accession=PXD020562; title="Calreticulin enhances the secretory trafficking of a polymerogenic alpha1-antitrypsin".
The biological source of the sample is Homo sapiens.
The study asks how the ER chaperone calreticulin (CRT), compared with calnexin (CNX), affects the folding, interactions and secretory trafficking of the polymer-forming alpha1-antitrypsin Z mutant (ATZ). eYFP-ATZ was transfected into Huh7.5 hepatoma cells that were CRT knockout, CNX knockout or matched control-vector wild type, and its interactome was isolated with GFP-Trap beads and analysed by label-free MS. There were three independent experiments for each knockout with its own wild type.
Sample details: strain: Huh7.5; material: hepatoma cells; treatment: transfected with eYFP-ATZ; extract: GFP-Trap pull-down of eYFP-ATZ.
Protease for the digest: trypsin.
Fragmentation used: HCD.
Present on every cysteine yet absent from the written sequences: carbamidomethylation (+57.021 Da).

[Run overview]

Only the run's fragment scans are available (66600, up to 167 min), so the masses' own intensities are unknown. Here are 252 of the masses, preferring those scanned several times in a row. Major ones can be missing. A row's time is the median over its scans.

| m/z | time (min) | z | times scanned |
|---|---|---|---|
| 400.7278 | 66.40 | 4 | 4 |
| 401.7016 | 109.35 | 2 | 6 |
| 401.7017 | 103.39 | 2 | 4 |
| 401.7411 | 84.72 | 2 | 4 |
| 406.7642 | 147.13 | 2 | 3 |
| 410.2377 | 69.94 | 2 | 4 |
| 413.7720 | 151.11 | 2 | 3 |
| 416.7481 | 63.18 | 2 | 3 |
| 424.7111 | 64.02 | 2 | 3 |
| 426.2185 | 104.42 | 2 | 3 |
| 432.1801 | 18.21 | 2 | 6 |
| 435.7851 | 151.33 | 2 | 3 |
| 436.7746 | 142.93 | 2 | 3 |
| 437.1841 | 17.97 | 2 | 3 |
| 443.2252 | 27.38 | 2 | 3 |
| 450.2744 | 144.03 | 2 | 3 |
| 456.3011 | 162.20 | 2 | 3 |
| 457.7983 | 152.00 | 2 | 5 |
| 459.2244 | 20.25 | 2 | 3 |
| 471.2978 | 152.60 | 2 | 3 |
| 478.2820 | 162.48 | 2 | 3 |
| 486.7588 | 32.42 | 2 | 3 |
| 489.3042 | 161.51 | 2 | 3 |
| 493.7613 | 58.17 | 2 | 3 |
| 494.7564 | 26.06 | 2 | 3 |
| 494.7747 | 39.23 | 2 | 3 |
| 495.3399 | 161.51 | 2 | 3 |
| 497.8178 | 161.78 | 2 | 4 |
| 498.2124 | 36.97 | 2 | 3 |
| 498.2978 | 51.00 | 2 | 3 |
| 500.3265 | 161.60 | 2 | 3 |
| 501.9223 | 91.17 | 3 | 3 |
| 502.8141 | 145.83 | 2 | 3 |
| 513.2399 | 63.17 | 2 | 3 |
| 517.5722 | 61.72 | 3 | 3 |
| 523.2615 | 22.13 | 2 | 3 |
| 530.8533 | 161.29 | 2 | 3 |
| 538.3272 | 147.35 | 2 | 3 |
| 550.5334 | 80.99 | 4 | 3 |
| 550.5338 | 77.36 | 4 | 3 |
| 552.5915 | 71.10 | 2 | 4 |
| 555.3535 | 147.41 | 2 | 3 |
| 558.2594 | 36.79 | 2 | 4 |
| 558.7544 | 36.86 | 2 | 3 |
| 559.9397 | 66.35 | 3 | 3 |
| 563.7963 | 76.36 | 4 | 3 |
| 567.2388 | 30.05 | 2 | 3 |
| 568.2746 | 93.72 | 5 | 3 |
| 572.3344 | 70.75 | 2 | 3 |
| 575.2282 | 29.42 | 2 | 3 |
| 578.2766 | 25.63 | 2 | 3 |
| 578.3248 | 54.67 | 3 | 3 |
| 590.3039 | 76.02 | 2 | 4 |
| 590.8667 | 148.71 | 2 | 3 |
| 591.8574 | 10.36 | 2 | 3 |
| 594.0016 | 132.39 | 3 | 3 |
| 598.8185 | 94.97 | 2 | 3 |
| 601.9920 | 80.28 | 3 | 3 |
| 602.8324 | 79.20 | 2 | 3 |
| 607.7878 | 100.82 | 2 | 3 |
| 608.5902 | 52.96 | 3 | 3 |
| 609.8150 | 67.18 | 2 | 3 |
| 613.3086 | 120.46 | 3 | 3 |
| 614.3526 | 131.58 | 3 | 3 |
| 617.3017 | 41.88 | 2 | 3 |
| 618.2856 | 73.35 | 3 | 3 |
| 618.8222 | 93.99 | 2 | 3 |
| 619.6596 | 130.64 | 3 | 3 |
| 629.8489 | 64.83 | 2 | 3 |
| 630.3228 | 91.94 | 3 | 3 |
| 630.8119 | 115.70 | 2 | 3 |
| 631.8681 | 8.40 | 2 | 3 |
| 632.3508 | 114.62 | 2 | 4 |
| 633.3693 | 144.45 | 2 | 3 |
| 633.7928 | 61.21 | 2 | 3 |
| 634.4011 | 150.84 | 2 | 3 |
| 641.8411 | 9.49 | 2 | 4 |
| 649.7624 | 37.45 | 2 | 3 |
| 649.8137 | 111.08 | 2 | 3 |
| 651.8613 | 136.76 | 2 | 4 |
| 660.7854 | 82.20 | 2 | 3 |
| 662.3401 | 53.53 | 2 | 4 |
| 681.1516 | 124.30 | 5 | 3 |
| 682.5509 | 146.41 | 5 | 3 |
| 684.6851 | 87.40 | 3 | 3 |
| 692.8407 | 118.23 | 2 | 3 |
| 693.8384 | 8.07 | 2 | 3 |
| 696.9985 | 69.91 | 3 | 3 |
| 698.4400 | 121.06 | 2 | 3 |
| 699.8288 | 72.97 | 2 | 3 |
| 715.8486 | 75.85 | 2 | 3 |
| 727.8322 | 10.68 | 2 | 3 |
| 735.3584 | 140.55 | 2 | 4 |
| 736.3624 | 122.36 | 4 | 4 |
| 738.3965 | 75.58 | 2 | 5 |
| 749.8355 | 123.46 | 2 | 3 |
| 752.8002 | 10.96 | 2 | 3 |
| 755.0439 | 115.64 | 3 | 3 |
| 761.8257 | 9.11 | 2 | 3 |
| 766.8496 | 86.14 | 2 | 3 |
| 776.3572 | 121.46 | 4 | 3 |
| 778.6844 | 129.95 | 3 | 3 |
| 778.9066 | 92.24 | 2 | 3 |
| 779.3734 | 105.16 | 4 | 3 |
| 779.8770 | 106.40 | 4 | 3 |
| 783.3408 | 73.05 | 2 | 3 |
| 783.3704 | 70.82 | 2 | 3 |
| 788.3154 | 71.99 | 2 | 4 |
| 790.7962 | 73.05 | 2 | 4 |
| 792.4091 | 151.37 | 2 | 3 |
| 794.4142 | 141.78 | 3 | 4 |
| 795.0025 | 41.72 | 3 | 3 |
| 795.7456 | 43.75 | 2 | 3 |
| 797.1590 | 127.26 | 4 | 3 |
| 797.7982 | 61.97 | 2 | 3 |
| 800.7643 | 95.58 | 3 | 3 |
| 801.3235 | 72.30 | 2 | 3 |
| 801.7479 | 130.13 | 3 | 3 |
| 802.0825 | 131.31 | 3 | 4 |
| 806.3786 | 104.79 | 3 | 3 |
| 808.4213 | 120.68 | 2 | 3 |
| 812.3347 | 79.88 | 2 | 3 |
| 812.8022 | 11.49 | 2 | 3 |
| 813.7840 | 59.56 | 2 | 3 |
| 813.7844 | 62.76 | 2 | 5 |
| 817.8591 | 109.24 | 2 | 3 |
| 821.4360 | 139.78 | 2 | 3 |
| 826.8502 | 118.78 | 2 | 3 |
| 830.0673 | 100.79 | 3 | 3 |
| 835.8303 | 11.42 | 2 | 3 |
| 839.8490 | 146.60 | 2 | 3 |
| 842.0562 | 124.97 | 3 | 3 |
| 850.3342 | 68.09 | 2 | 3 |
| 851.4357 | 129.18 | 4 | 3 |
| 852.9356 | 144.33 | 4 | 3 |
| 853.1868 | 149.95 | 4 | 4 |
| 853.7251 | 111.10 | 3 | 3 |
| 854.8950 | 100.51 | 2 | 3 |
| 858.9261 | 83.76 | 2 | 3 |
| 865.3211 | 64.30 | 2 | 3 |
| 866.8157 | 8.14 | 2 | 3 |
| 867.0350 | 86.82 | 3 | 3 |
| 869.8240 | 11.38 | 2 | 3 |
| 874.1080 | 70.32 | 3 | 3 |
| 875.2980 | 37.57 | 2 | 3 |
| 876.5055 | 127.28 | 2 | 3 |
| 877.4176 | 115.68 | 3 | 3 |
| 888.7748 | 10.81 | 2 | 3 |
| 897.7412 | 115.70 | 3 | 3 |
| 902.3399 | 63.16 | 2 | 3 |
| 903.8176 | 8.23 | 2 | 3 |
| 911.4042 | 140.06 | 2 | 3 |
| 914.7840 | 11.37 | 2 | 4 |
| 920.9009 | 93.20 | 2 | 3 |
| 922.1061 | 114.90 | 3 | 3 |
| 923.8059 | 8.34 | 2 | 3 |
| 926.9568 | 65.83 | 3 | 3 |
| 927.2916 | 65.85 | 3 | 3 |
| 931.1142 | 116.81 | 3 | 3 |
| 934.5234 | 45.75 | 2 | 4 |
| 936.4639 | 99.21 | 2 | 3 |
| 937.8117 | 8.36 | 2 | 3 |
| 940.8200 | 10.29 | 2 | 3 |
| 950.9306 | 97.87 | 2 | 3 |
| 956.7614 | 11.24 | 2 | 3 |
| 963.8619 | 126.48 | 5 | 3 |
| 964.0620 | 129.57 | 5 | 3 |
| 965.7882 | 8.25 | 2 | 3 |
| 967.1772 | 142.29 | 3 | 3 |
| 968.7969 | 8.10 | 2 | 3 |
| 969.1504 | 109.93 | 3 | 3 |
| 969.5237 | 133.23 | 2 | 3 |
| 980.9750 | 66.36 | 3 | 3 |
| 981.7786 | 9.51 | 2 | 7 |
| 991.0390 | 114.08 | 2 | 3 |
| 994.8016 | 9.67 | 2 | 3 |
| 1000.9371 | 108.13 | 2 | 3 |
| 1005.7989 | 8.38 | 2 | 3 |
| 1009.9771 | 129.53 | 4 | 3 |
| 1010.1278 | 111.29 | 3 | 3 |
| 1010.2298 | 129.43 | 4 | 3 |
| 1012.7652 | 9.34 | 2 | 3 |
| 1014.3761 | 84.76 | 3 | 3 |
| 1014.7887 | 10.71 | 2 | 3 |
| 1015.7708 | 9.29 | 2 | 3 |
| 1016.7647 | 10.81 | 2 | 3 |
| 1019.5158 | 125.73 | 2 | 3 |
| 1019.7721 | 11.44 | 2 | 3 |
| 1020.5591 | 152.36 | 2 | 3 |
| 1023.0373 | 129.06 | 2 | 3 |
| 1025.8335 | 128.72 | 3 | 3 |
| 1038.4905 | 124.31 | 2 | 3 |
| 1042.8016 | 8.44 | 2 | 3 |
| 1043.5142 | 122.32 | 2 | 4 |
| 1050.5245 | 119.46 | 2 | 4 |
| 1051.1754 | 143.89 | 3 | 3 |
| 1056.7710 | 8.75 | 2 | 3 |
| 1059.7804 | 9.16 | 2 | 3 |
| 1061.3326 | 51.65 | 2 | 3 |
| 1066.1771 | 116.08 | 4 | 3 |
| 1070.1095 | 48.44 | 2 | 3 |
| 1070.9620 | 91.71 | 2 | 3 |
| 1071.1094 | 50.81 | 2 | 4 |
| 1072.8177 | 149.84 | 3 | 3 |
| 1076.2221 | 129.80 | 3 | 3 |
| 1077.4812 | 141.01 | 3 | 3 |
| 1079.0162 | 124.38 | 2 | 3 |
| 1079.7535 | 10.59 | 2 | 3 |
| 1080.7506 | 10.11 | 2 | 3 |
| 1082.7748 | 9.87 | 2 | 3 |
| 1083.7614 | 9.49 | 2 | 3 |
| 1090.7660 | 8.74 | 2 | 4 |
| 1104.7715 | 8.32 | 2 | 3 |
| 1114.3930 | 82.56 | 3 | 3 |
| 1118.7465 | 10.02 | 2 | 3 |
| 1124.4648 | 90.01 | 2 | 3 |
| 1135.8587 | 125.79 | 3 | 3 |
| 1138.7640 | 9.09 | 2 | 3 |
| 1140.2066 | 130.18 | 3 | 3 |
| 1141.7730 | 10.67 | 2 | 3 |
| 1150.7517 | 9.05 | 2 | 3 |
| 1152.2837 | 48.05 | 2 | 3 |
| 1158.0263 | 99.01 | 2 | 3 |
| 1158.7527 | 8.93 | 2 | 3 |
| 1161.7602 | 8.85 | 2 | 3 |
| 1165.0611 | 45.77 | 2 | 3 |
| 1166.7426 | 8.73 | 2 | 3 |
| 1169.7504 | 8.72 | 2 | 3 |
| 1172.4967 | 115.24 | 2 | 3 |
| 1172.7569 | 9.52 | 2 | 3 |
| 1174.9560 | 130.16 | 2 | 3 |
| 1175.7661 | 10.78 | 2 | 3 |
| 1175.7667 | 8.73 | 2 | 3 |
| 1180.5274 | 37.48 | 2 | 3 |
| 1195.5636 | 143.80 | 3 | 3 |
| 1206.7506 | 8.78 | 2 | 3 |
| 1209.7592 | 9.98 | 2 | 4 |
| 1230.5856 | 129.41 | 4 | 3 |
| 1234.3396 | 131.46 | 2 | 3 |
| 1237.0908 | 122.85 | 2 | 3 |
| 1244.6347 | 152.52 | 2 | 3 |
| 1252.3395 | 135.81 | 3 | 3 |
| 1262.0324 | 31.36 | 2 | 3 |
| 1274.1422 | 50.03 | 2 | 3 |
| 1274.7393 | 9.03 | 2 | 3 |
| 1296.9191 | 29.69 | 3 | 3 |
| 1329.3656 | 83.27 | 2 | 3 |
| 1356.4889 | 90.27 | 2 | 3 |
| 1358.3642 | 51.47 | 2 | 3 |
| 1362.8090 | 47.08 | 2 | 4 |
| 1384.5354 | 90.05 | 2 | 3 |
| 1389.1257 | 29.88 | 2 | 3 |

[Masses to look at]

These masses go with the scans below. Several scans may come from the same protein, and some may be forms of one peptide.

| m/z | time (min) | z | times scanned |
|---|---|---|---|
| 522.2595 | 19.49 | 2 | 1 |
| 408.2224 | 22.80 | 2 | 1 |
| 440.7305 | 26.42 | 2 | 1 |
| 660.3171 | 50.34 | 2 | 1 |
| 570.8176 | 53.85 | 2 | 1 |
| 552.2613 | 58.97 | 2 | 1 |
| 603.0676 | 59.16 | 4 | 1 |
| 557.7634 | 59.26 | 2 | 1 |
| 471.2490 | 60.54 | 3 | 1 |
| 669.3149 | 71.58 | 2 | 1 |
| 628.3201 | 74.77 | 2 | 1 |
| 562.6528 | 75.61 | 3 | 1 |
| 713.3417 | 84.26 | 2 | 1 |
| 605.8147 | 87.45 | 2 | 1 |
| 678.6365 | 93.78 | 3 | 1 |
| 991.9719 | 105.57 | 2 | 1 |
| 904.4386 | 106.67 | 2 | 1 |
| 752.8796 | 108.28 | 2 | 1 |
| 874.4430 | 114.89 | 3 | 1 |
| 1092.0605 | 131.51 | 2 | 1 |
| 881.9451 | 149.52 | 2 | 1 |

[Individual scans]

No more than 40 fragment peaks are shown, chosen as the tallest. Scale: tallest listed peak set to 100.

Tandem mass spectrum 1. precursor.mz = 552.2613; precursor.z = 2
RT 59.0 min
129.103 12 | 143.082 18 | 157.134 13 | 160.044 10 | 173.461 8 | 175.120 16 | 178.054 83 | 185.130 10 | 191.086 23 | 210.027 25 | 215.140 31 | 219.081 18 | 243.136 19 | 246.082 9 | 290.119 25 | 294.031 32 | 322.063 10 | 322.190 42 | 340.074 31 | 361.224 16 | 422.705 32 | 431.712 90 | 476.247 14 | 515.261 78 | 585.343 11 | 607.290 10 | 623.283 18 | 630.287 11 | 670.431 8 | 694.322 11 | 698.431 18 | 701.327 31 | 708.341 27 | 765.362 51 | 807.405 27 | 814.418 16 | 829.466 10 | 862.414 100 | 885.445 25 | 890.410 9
Candidates: {"SMALADPENR": "99%"}
Fragment matches:
y1 175.12
y4 515.26
y5 630.29
y6 701.33
y7 814.42
y8 885.45
b2 219.08
b3 290.12
a2 191.09

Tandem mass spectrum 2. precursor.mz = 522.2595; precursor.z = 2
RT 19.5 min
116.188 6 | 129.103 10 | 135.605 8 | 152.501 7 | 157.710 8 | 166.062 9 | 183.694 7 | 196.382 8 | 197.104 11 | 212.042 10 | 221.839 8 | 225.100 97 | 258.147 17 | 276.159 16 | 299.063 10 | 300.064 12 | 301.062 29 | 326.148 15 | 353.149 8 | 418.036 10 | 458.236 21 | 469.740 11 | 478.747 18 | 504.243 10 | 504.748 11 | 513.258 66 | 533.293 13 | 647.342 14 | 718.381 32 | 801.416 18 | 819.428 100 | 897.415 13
Candidates: {"SHTANKEEK": "99%"}
Fragment matches:
y2 276.16
y4 533.29
y5 647.34
y6 718.38
y7 819.43
y8++ 478.75
b2 225.10
b3 326.15
b8 897.42
y1-H2O 129.10
y2-H2O 258.15
y7-H2O 801.42
y8-H2O++ 469.74
a2 197.10
prec-H2O++ 513.26

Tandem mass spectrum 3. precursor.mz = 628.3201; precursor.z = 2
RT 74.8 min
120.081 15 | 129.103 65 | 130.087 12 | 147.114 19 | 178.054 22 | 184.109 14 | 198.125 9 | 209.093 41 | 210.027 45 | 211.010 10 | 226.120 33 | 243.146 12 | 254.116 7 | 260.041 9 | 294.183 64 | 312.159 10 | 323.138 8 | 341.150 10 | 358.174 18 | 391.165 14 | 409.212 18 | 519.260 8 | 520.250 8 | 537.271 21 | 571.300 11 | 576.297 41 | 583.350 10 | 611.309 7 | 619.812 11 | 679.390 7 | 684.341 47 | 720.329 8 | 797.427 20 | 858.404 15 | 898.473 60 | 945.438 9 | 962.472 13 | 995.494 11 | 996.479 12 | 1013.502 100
Candidates: {"NKDTLFQDFK": "99%"}
Fragment matches:
y1 147.11
y2 294.18
y3 409.21
y4 537.27
y5 684.34
y6 797.43
y7 898.47
y8 1013.50
y9++ 571.30
b2 243.15
b3 358.17
b8 962.47
y1-H2O 129.10
y1-NH3 130.09
y4-H2O 519.26
y4-NH3 520.25
y8-H2O 995.49
y8-NH3 996.48
b2-NH3 226.12
b3-NH3 341.15
b8-NH3 945.44
prec-NH3++ 619.81
int. FQD 391.17
imm F 120.08

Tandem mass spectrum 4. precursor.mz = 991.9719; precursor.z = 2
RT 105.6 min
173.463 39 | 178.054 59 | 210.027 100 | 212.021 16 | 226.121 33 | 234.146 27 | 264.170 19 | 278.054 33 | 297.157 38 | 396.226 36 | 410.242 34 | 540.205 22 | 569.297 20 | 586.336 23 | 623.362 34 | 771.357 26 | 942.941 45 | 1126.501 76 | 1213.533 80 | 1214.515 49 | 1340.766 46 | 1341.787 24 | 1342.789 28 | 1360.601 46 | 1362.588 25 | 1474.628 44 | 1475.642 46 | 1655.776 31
Candidates: {"VPQALNFSPEESDSTFSK": "90%"}
Fragment matches:
y2 234.15
y5 569.30
y7 771.36
y10 1126.50
y11 1213.53
y12 1360.60
y13 1474.63
b4 396.23
b6 623.36
int. PQA 297.16
int. PQAL 410.24
y13 isotope 1475.64

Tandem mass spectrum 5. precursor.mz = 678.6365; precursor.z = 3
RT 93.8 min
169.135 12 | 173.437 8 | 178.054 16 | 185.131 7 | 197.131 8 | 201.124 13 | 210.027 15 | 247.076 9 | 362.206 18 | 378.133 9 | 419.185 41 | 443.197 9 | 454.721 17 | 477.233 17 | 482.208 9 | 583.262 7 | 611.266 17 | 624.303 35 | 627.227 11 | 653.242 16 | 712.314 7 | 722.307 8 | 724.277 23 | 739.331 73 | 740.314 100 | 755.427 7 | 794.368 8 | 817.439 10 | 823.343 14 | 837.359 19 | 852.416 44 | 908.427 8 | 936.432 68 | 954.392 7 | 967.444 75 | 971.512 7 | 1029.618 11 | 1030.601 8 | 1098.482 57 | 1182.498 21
Candidates: {"IACHEEPVMDLDFDSQK": "99%"}
Fragment matches:
y3 362.21
y4 477.23
y5 624.30
y6 739.33
y7 852.42
y8 967.44
y9 1098.48
b2 185.13
b5 611.27
b6 740.31
b7 837.36
b7++ 419.19
b8 936.43
b10 1182.50
a6 712.31
int. PV-CO 169.14
int. PV 197.13
int. MD 247.08
int. DFD 378.13
int. PVMD 443.20

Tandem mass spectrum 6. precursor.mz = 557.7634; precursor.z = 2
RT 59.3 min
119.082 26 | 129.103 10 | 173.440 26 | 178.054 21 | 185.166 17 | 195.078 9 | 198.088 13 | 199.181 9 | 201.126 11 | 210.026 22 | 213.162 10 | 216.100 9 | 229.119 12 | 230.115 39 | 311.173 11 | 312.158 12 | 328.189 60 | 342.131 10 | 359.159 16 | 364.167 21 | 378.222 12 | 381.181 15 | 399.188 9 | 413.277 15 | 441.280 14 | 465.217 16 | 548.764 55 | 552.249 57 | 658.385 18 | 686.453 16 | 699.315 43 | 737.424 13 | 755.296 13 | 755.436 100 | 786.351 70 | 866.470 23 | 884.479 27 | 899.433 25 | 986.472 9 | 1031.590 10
Candidates: {"QSLSFSTCGK": "99%"}
Fragment matches:
y3 364.17
y4 465.22
y5 552.25
y6 699.32
y7 786.35
y8 899.43
y9 986.47
b2 216.10
y1-H2O 129.10
b2-H2O 198.09
b3-H2O 311.17
b3-NH3 312.16
b4-NH3 399.19
prec-H2O++ 548.76
Further peaks fit a co-eluting peptide: TQEPPVDLSK, 2+, precursor 557.29. Ions: b2 230.12, b3 359.16, y6 658.39, y7 755.44, y8 884.48

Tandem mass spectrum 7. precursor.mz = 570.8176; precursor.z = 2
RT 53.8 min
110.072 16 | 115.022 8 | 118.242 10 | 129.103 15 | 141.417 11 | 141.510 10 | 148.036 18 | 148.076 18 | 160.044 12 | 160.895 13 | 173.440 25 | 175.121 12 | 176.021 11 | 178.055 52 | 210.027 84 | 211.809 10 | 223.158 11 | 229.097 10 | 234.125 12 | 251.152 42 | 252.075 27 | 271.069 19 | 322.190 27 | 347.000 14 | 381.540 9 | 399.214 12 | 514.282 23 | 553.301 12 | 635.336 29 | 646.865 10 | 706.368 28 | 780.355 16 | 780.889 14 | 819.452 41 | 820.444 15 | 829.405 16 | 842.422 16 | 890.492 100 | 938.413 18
Candidates: {"LHALAGFQQR": "99%"}
Fragment matches:
y1 175.12
y5 635.34
y6 706.37
y7 819.45
y8 890.49
y9++ 514.28
b2 251.15
b3 322.19
b8-H2O 820.44
a2 223.16
imm H 110.07

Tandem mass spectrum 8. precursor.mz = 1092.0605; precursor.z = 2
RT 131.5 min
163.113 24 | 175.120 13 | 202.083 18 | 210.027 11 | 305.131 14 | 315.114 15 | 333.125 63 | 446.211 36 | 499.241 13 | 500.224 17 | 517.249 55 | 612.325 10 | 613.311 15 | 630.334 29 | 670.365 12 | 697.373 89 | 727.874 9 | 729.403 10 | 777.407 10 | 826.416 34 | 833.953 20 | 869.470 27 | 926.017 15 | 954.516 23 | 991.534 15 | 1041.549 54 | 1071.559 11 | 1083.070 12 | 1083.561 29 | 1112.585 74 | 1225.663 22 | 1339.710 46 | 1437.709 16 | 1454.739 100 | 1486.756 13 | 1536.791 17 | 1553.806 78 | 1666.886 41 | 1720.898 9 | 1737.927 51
Candidates: {"NSMIALVDNLASKEPYYVR": "99%"}
Fragment matches:
y1 175.12
y5 697.37
y6 826.42
y7 954.52
y8 1041.55
y9 1112.59
y10 1225.66
y11 1339.71
y11++ 670.37
y12 1454.74
y12++ 727.87
y13 1553.81
y13++ 777.41
y14 1666.89
y14++ 833.95
y15 1737.93
y15++ 869.47
y16++ 926.02
y17++ 991.53
b2 202.08
b3 333.13
b4 446.21
b5 517.25
b6 630.33
b7 729.40
b10 1071.56
b14 1486.76
y12-NH3 1437.71
y13-NH3 1536.79
y15-NH3 1720.90
b3-H2O 315.11
b5-H2O 499.24
b5-NH3 500.22
b6-H2O 612.33
b6-NH3 613.31
a3 305.13
prec-H2O++ 1083.07
prec-NH3++ 1083.56

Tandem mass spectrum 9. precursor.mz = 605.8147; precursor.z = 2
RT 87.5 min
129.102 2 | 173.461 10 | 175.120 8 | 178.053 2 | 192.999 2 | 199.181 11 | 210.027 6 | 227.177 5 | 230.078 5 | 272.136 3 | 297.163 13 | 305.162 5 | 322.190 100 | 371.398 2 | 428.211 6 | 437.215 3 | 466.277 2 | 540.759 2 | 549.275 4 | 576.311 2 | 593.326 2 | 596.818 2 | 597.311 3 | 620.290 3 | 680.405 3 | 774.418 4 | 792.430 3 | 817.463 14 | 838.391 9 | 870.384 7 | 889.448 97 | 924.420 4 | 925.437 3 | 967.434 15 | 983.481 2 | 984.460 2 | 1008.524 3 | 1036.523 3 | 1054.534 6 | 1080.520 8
Candidates: {"ILEFDRDFR": "99%"}
Fragment matches:
y1 175.12
y2 322.19
y3 437.22
y4++ 297.16
y6++ 428.21
y7 984.46
y8++ 549.28
b2 227.18
b6 774.42
b7 889.45
b8 1036.52
y2-NH3 305.16
y6-NH3 838.39
y7-NH3 967.43
y8-NH3 1080.52
y8-NH3++ 540.76
a2 199.18
a8 1008.52
prec-H2O++ 596.82
prec-NH3++ 597.31
int. DR 272.14

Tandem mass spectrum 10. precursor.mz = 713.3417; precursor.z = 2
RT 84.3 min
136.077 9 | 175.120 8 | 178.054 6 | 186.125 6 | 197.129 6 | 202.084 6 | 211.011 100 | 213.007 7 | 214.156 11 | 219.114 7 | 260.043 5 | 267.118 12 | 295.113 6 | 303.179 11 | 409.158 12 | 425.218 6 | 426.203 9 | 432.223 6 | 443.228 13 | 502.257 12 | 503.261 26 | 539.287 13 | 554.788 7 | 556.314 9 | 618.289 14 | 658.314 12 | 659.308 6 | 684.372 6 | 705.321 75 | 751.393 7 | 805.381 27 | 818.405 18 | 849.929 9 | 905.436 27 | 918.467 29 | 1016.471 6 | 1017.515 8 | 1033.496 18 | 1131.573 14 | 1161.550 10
Candidates: {"YMNVLFSCHVR": "99%"}
Fragment matches:
y1 175.12
y5 658.31
y6 805.38
y7 918.47
y9 1131.57
b2 295.11
b3 409.16
a2 267.12
imm Y 136.08

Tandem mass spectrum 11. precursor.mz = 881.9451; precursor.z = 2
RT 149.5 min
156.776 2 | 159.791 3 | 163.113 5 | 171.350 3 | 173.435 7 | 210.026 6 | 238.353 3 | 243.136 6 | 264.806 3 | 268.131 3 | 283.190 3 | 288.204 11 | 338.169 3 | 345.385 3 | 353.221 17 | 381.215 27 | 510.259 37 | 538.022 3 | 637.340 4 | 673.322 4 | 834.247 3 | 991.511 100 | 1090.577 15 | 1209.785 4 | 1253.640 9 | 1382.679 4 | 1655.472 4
Candidates: {"IN(-17.03)GIEYVPFMNVDLR": "40%"}
Fragment matches:
y2 288.20
y8 991.51
y9 1090.58
y10 1253.64
y11 1382.68
b3 268.13
b4 381.22
b5 510.26
b6 673.32
a4 353.22
int. IE 243.14

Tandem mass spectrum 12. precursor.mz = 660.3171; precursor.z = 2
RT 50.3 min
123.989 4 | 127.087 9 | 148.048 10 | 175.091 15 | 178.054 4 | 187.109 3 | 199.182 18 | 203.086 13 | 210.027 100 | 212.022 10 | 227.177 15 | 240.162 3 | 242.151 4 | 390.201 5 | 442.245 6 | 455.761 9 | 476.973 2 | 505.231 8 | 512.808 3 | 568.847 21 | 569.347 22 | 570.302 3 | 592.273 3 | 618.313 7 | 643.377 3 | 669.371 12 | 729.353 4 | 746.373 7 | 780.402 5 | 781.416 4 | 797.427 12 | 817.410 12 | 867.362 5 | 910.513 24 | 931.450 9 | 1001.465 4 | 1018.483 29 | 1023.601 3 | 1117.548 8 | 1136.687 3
Candidates: {"AMVSNAQLDNEK": "99%"}
Fragment matches:
y3 390.20
y4 505.23
y5 618.31
y6 746.37
y7 817.41
y8 931.45
y9 1018.48
y10 1117.55
b2 203.09
y6-NH3 729.35
y9-NH3 1001.47
a2 175.09

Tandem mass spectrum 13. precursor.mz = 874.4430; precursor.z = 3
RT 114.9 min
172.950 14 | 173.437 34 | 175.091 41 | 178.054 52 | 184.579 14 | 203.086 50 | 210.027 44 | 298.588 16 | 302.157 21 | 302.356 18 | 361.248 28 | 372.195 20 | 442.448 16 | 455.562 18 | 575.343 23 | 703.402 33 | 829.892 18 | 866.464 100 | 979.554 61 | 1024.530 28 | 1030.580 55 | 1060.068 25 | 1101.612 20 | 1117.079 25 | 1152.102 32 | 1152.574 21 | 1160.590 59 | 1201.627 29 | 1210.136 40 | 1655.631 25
Candidates: {"AMVSNAQLDNEKNNLIYQVDTLK": "90%"}
Fragment matches:
y3 361.25
y5 575.34
y6 703.40
y7 866.46
y8 979.55
y17++ 1024.53
y18++ 1060.07
y19++ 1117.08
y20++ 1160.59
y21++ 1210.14
b2 203.09
b3 302.16
y20-NH3++ 1152.10
y21-NH3++ 1201.63
a2 175.09

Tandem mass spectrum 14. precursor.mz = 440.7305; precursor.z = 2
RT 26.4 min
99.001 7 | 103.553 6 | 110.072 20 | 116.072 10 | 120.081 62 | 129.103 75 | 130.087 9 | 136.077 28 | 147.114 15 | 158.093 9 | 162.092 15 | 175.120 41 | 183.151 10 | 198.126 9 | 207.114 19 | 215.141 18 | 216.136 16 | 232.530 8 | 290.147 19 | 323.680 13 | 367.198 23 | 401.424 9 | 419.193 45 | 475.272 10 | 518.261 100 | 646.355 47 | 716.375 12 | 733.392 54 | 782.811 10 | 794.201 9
Candidates: {"FSKVEDR": "99%"}
Fragment matches:
y1 175.12
y2 290.15
y3 419.19
y4 518.26
y5 646.36
y5++ 323.68
y6 733.39
y6++ 367.20
y1-NH3 158.09
a2 207.11
int. SK-H2O 198.13
int. SK 216.14
imm F 120.08

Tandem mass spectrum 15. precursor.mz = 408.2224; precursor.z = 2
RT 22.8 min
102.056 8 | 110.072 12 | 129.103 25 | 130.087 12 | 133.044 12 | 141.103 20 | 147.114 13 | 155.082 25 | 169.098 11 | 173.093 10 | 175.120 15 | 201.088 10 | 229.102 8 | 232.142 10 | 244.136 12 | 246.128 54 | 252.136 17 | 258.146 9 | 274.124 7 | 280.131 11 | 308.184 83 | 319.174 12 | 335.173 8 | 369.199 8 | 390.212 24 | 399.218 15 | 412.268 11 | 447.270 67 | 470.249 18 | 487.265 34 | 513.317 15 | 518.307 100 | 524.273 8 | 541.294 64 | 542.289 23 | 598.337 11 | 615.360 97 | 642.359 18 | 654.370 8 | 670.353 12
Candidates: {"(+42.01)-GTPASGRK": "98%"}
Fragment matches:
y1 147.11
y4 447.27
y5 518.31
y6 615.36
y6++ 308.18
b2 201.09
b7++ 335.17
y1-H2O 129.10
y1-NH3 130.09
y6-NH3 598.34
b3-H2O 280.13
a2 173.09
prec-H2O++ 399.22
int. PA-CO 141.10
int. PA 169.10

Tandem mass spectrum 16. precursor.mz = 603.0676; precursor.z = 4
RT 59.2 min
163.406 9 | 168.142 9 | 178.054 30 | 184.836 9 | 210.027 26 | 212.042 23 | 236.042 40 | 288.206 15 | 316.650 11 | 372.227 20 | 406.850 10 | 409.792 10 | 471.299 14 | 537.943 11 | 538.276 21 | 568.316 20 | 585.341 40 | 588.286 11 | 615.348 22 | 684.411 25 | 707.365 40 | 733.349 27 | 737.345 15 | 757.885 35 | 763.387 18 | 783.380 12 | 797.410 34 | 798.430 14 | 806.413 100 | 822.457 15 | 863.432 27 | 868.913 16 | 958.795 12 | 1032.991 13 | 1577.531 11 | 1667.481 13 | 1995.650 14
Candidates: {"KGSVVNVNPTNTRPQSDTPEIR": "90%"}
Fragment matches:
y2 288.21
y5 615.35
y12++ 707.37
y13++ 757.89
y14++ 806.41
y14+++ 537.94
y15++ 863.43
b4 372.23
b5 471.30
b6 585.34
b7 684.41
y14-H2O++ 797.41
b6-NH3 568.32
y14+++ isotope 538.28

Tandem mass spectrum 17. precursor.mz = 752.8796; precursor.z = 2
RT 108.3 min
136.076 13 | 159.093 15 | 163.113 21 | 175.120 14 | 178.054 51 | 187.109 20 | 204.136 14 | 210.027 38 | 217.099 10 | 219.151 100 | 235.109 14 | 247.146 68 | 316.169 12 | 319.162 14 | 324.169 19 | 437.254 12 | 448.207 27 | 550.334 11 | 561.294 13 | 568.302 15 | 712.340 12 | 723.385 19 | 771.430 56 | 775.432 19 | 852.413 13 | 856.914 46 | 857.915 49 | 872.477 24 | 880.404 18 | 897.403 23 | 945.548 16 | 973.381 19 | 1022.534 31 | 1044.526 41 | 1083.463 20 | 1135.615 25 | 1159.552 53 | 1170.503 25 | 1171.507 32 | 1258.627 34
Candidates: {"FVVDGDTPLIEN(+0.98)GK": "99%"}
Fragment matches:
y2 204.14
y3 319.16
y4 448.21
y5 561.29
y7 771.43
y8 872.48
y10 1044.53
y11 1159.55
y12 1258.63
b2 247.15
y2-NH3 187.11
a2 219.15
int. PLIEN(+0.98) 568.30

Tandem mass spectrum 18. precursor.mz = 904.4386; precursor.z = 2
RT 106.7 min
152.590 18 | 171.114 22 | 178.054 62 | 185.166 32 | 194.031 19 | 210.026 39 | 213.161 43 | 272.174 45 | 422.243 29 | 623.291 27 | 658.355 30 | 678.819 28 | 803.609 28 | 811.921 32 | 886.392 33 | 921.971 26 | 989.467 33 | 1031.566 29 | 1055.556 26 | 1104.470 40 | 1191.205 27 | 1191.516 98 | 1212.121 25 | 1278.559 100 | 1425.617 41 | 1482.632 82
Candidates: {"VLLGFSSDESDVEASPR": "99%"}
Fragment matches:
y2 272.17
y6 658.36
y9 989.47
y10 1104.47
y11 1191.52
y12 1278.56
y13 1425.62
y14 1482.63
b2 213.16
a2 185.17
int. LG 171.11

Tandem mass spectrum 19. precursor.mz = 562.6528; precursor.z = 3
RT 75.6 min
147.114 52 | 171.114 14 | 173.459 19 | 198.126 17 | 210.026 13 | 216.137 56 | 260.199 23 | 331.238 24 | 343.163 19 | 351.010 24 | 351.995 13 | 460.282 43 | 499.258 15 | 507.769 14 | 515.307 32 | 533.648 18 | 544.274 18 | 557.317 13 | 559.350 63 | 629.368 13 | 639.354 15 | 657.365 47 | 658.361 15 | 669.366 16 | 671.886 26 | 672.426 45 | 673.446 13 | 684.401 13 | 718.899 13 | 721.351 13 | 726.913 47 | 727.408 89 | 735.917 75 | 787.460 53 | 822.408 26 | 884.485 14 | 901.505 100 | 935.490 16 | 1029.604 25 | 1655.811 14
Candidates: {"SKQEALKNDLVEALK": "99%"}
Fragment matches:
y1 147.11
y2 260.20
y3 331.24
y4 460.28
y5 559.35
y6 672.43
y7 787.46
y8 901.51
y9 1029.60
y9++ 515.31
y12++ 671.89
y13++ 735.92
y14+++ 533.65
b2 216.14
b5 544.27
b6 657.37
b9++ 507.77
y8-NH3 884.49
y13-H2O++ 726.91
y13-NH3++ 727.41
b2-H2O 198.13
b6-H2O 639.35
b9-NH3++ 499.26
b12-H2O++ 669.37
a6 629.37
int. NDL 343.16

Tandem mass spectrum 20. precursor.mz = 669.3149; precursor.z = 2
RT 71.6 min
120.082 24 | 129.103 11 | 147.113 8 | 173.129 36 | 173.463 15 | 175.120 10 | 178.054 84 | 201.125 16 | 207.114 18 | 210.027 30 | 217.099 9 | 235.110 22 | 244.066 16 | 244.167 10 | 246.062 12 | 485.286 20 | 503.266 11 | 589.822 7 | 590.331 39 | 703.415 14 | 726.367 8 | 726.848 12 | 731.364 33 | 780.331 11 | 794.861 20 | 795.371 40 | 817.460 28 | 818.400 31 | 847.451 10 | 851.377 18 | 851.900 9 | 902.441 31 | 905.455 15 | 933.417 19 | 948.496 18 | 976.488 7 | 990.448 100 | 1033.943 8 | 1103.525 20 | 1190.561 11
Candidates: {"FSIGDSPDSSTPK": "99%"}
Fragment matches:
y1 147.11
y2 244.17
y7 731.36
y8 818.40
y9 933.42
y10 990.45
y11 1103.53
y12 1190.56
b2 235.11
y1-H2O 129.10
b2-H2O 217.10
a2 207.11
imm F 120.08
Further peaks fit a co-eluting peptide: SGSGTMNLGGSLTR, 2+, precursor 669.33. Ions: y1 175.12, y6 590.33, y7 703.42, y8 817.46, y9 948.50

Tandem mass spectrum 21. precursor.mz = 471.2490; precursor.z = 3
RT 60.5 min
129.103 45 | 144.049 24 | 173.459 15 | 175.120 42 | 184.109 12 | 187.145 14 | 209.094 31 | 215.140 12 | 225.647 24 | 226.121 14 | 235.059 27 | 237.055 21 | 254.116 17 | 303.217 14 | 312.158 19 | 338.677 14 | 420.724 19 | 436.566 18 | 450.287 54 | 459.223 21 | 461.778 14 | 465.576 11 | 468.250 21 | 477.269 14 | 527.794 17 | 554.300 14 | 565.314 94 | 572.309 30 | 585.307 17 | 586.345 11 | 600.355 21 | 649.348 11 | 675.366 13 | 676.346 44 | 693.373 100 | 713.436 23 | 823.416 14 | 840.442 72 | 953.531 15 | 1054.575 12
Relative to scan 3, this peptide measures about 156.10 Da heavier. Shifted by that mass: scan 3's y1 to 303.22 (y2 here), y2 to 450.29 (y3 here), y3 to 565.31 (y4 here), y4 to 693.37 (y5 here), y5 to 840.44 (y6 here).
Candidates: {"NKDTLFQDFKR": "99%"}
Fragment matches:
y1 175.12
y2 303.22
y3 450.29
y3++ 225.65
y4 565.31
y5 693.37
y6 840.44
y6++ 420.72
y7 953.53
y7++ 477.27
y8 1054.58
y8++ 527.79
y9++ 585.31
y10++ 649.35
b4 459.22
b5 572.31
y5-H2O 675.37
y5-NH3 676.35
y5-NH3++ 338.68
y6-NH3 823.42
b2-NH3 226.12
b5-H2O 554.30
prec-NH3+++ 465.58
int. TL-CO 187.15
int. TL 215.14

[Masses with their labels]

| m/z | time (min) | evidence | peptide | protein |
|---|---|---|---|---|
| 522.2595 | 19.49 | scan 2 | SHTANKEEK | COPB2 |
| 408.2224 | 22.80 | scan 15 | (+42.01)-GTPASGRK | LRRFIP2 |
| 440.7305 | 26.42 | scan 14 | FSKVEDR | MYO1D |
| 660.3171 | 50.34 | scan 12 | AMVSNAQLDNEK | LRRFIP2 (or a close relative) |
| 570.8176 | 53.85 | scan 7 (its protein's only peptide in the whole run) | LHALAGFQQR | NSUN5 (or a close relative) (rests on one peptide) |
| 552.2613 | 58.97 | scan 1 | SMALADPENR | SNTB1 |
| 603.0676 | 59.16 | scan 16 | KGSVVNVNPTNTRPQSDTPEIR | MAP4K4 |
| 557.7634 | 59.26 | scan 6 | QSLSFSTCGK | ELP1 |
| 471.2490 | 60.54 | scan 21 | NKDTLFQDFKR | MYO1D |
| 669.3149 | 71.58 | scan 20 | FSIGDSPDSSTPK | GTSE1 |
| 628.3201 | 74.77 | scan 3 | NKDTLFQDFK | MYO1D |
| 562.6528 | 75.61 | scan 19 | SKQEALKNDLVEALK | CAPZB |
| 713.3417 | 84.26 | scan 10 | YMNVLFSCHVR | MYO1D |
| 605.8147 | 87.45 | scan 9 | ILEFDRDFR | MYO1D |
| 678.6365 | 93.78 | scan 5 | IACHEEPVMDLDFDSQK | GNB1L |
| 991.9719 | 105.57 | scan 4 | VPQALNFSPEESDSTFSK | GTSE1 |
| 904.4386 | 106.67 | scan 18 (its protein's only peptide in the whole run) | VLLGFSSDESDVEASPR | LEMD3 (rests on one peptide) |
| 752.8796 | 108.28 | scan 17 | FVVDGDTPLIEN(+0.98)GK | MYO1D |
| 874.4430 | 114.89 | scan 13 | AMVSNAQLDNEKNNLIYQVDTLK | LRRFIP2 |
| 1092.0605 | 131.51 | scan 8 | NSMIALVDNLASKEPYYVR | MYO1D |
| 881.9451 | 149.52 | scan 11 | IN(-17.03)GIEYVPFMNVDLR (only a guess) | CAPN7, if the peptide is right |

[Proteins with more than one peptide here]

- Scans 3, 8, 9, 10, 14, 17 and 21: 7 peptides of Unconventional myosin-Id (MYO1D, O94832). These scans cover residues 282-295, 496-504, 523-533, 570-588, 854-864 and 869-875 of its 1006 residues.
- Scans 4 and 20: 2 peptides of G2 and S phase-expressed protein 1 (GTSE1, Q9NYZ3). These scans cover residues 475-487 and 604-621 of its 739 residues.
- Scans 12, 13 and 15: 3 peptides of Leucine-rich repeat flightless-interacting protein 2 (LRRFIP2, Q9Y608). These scans cover residues 2-9 and 382-404 of its 721 residues. 1 of the peptides could also come from a close relative.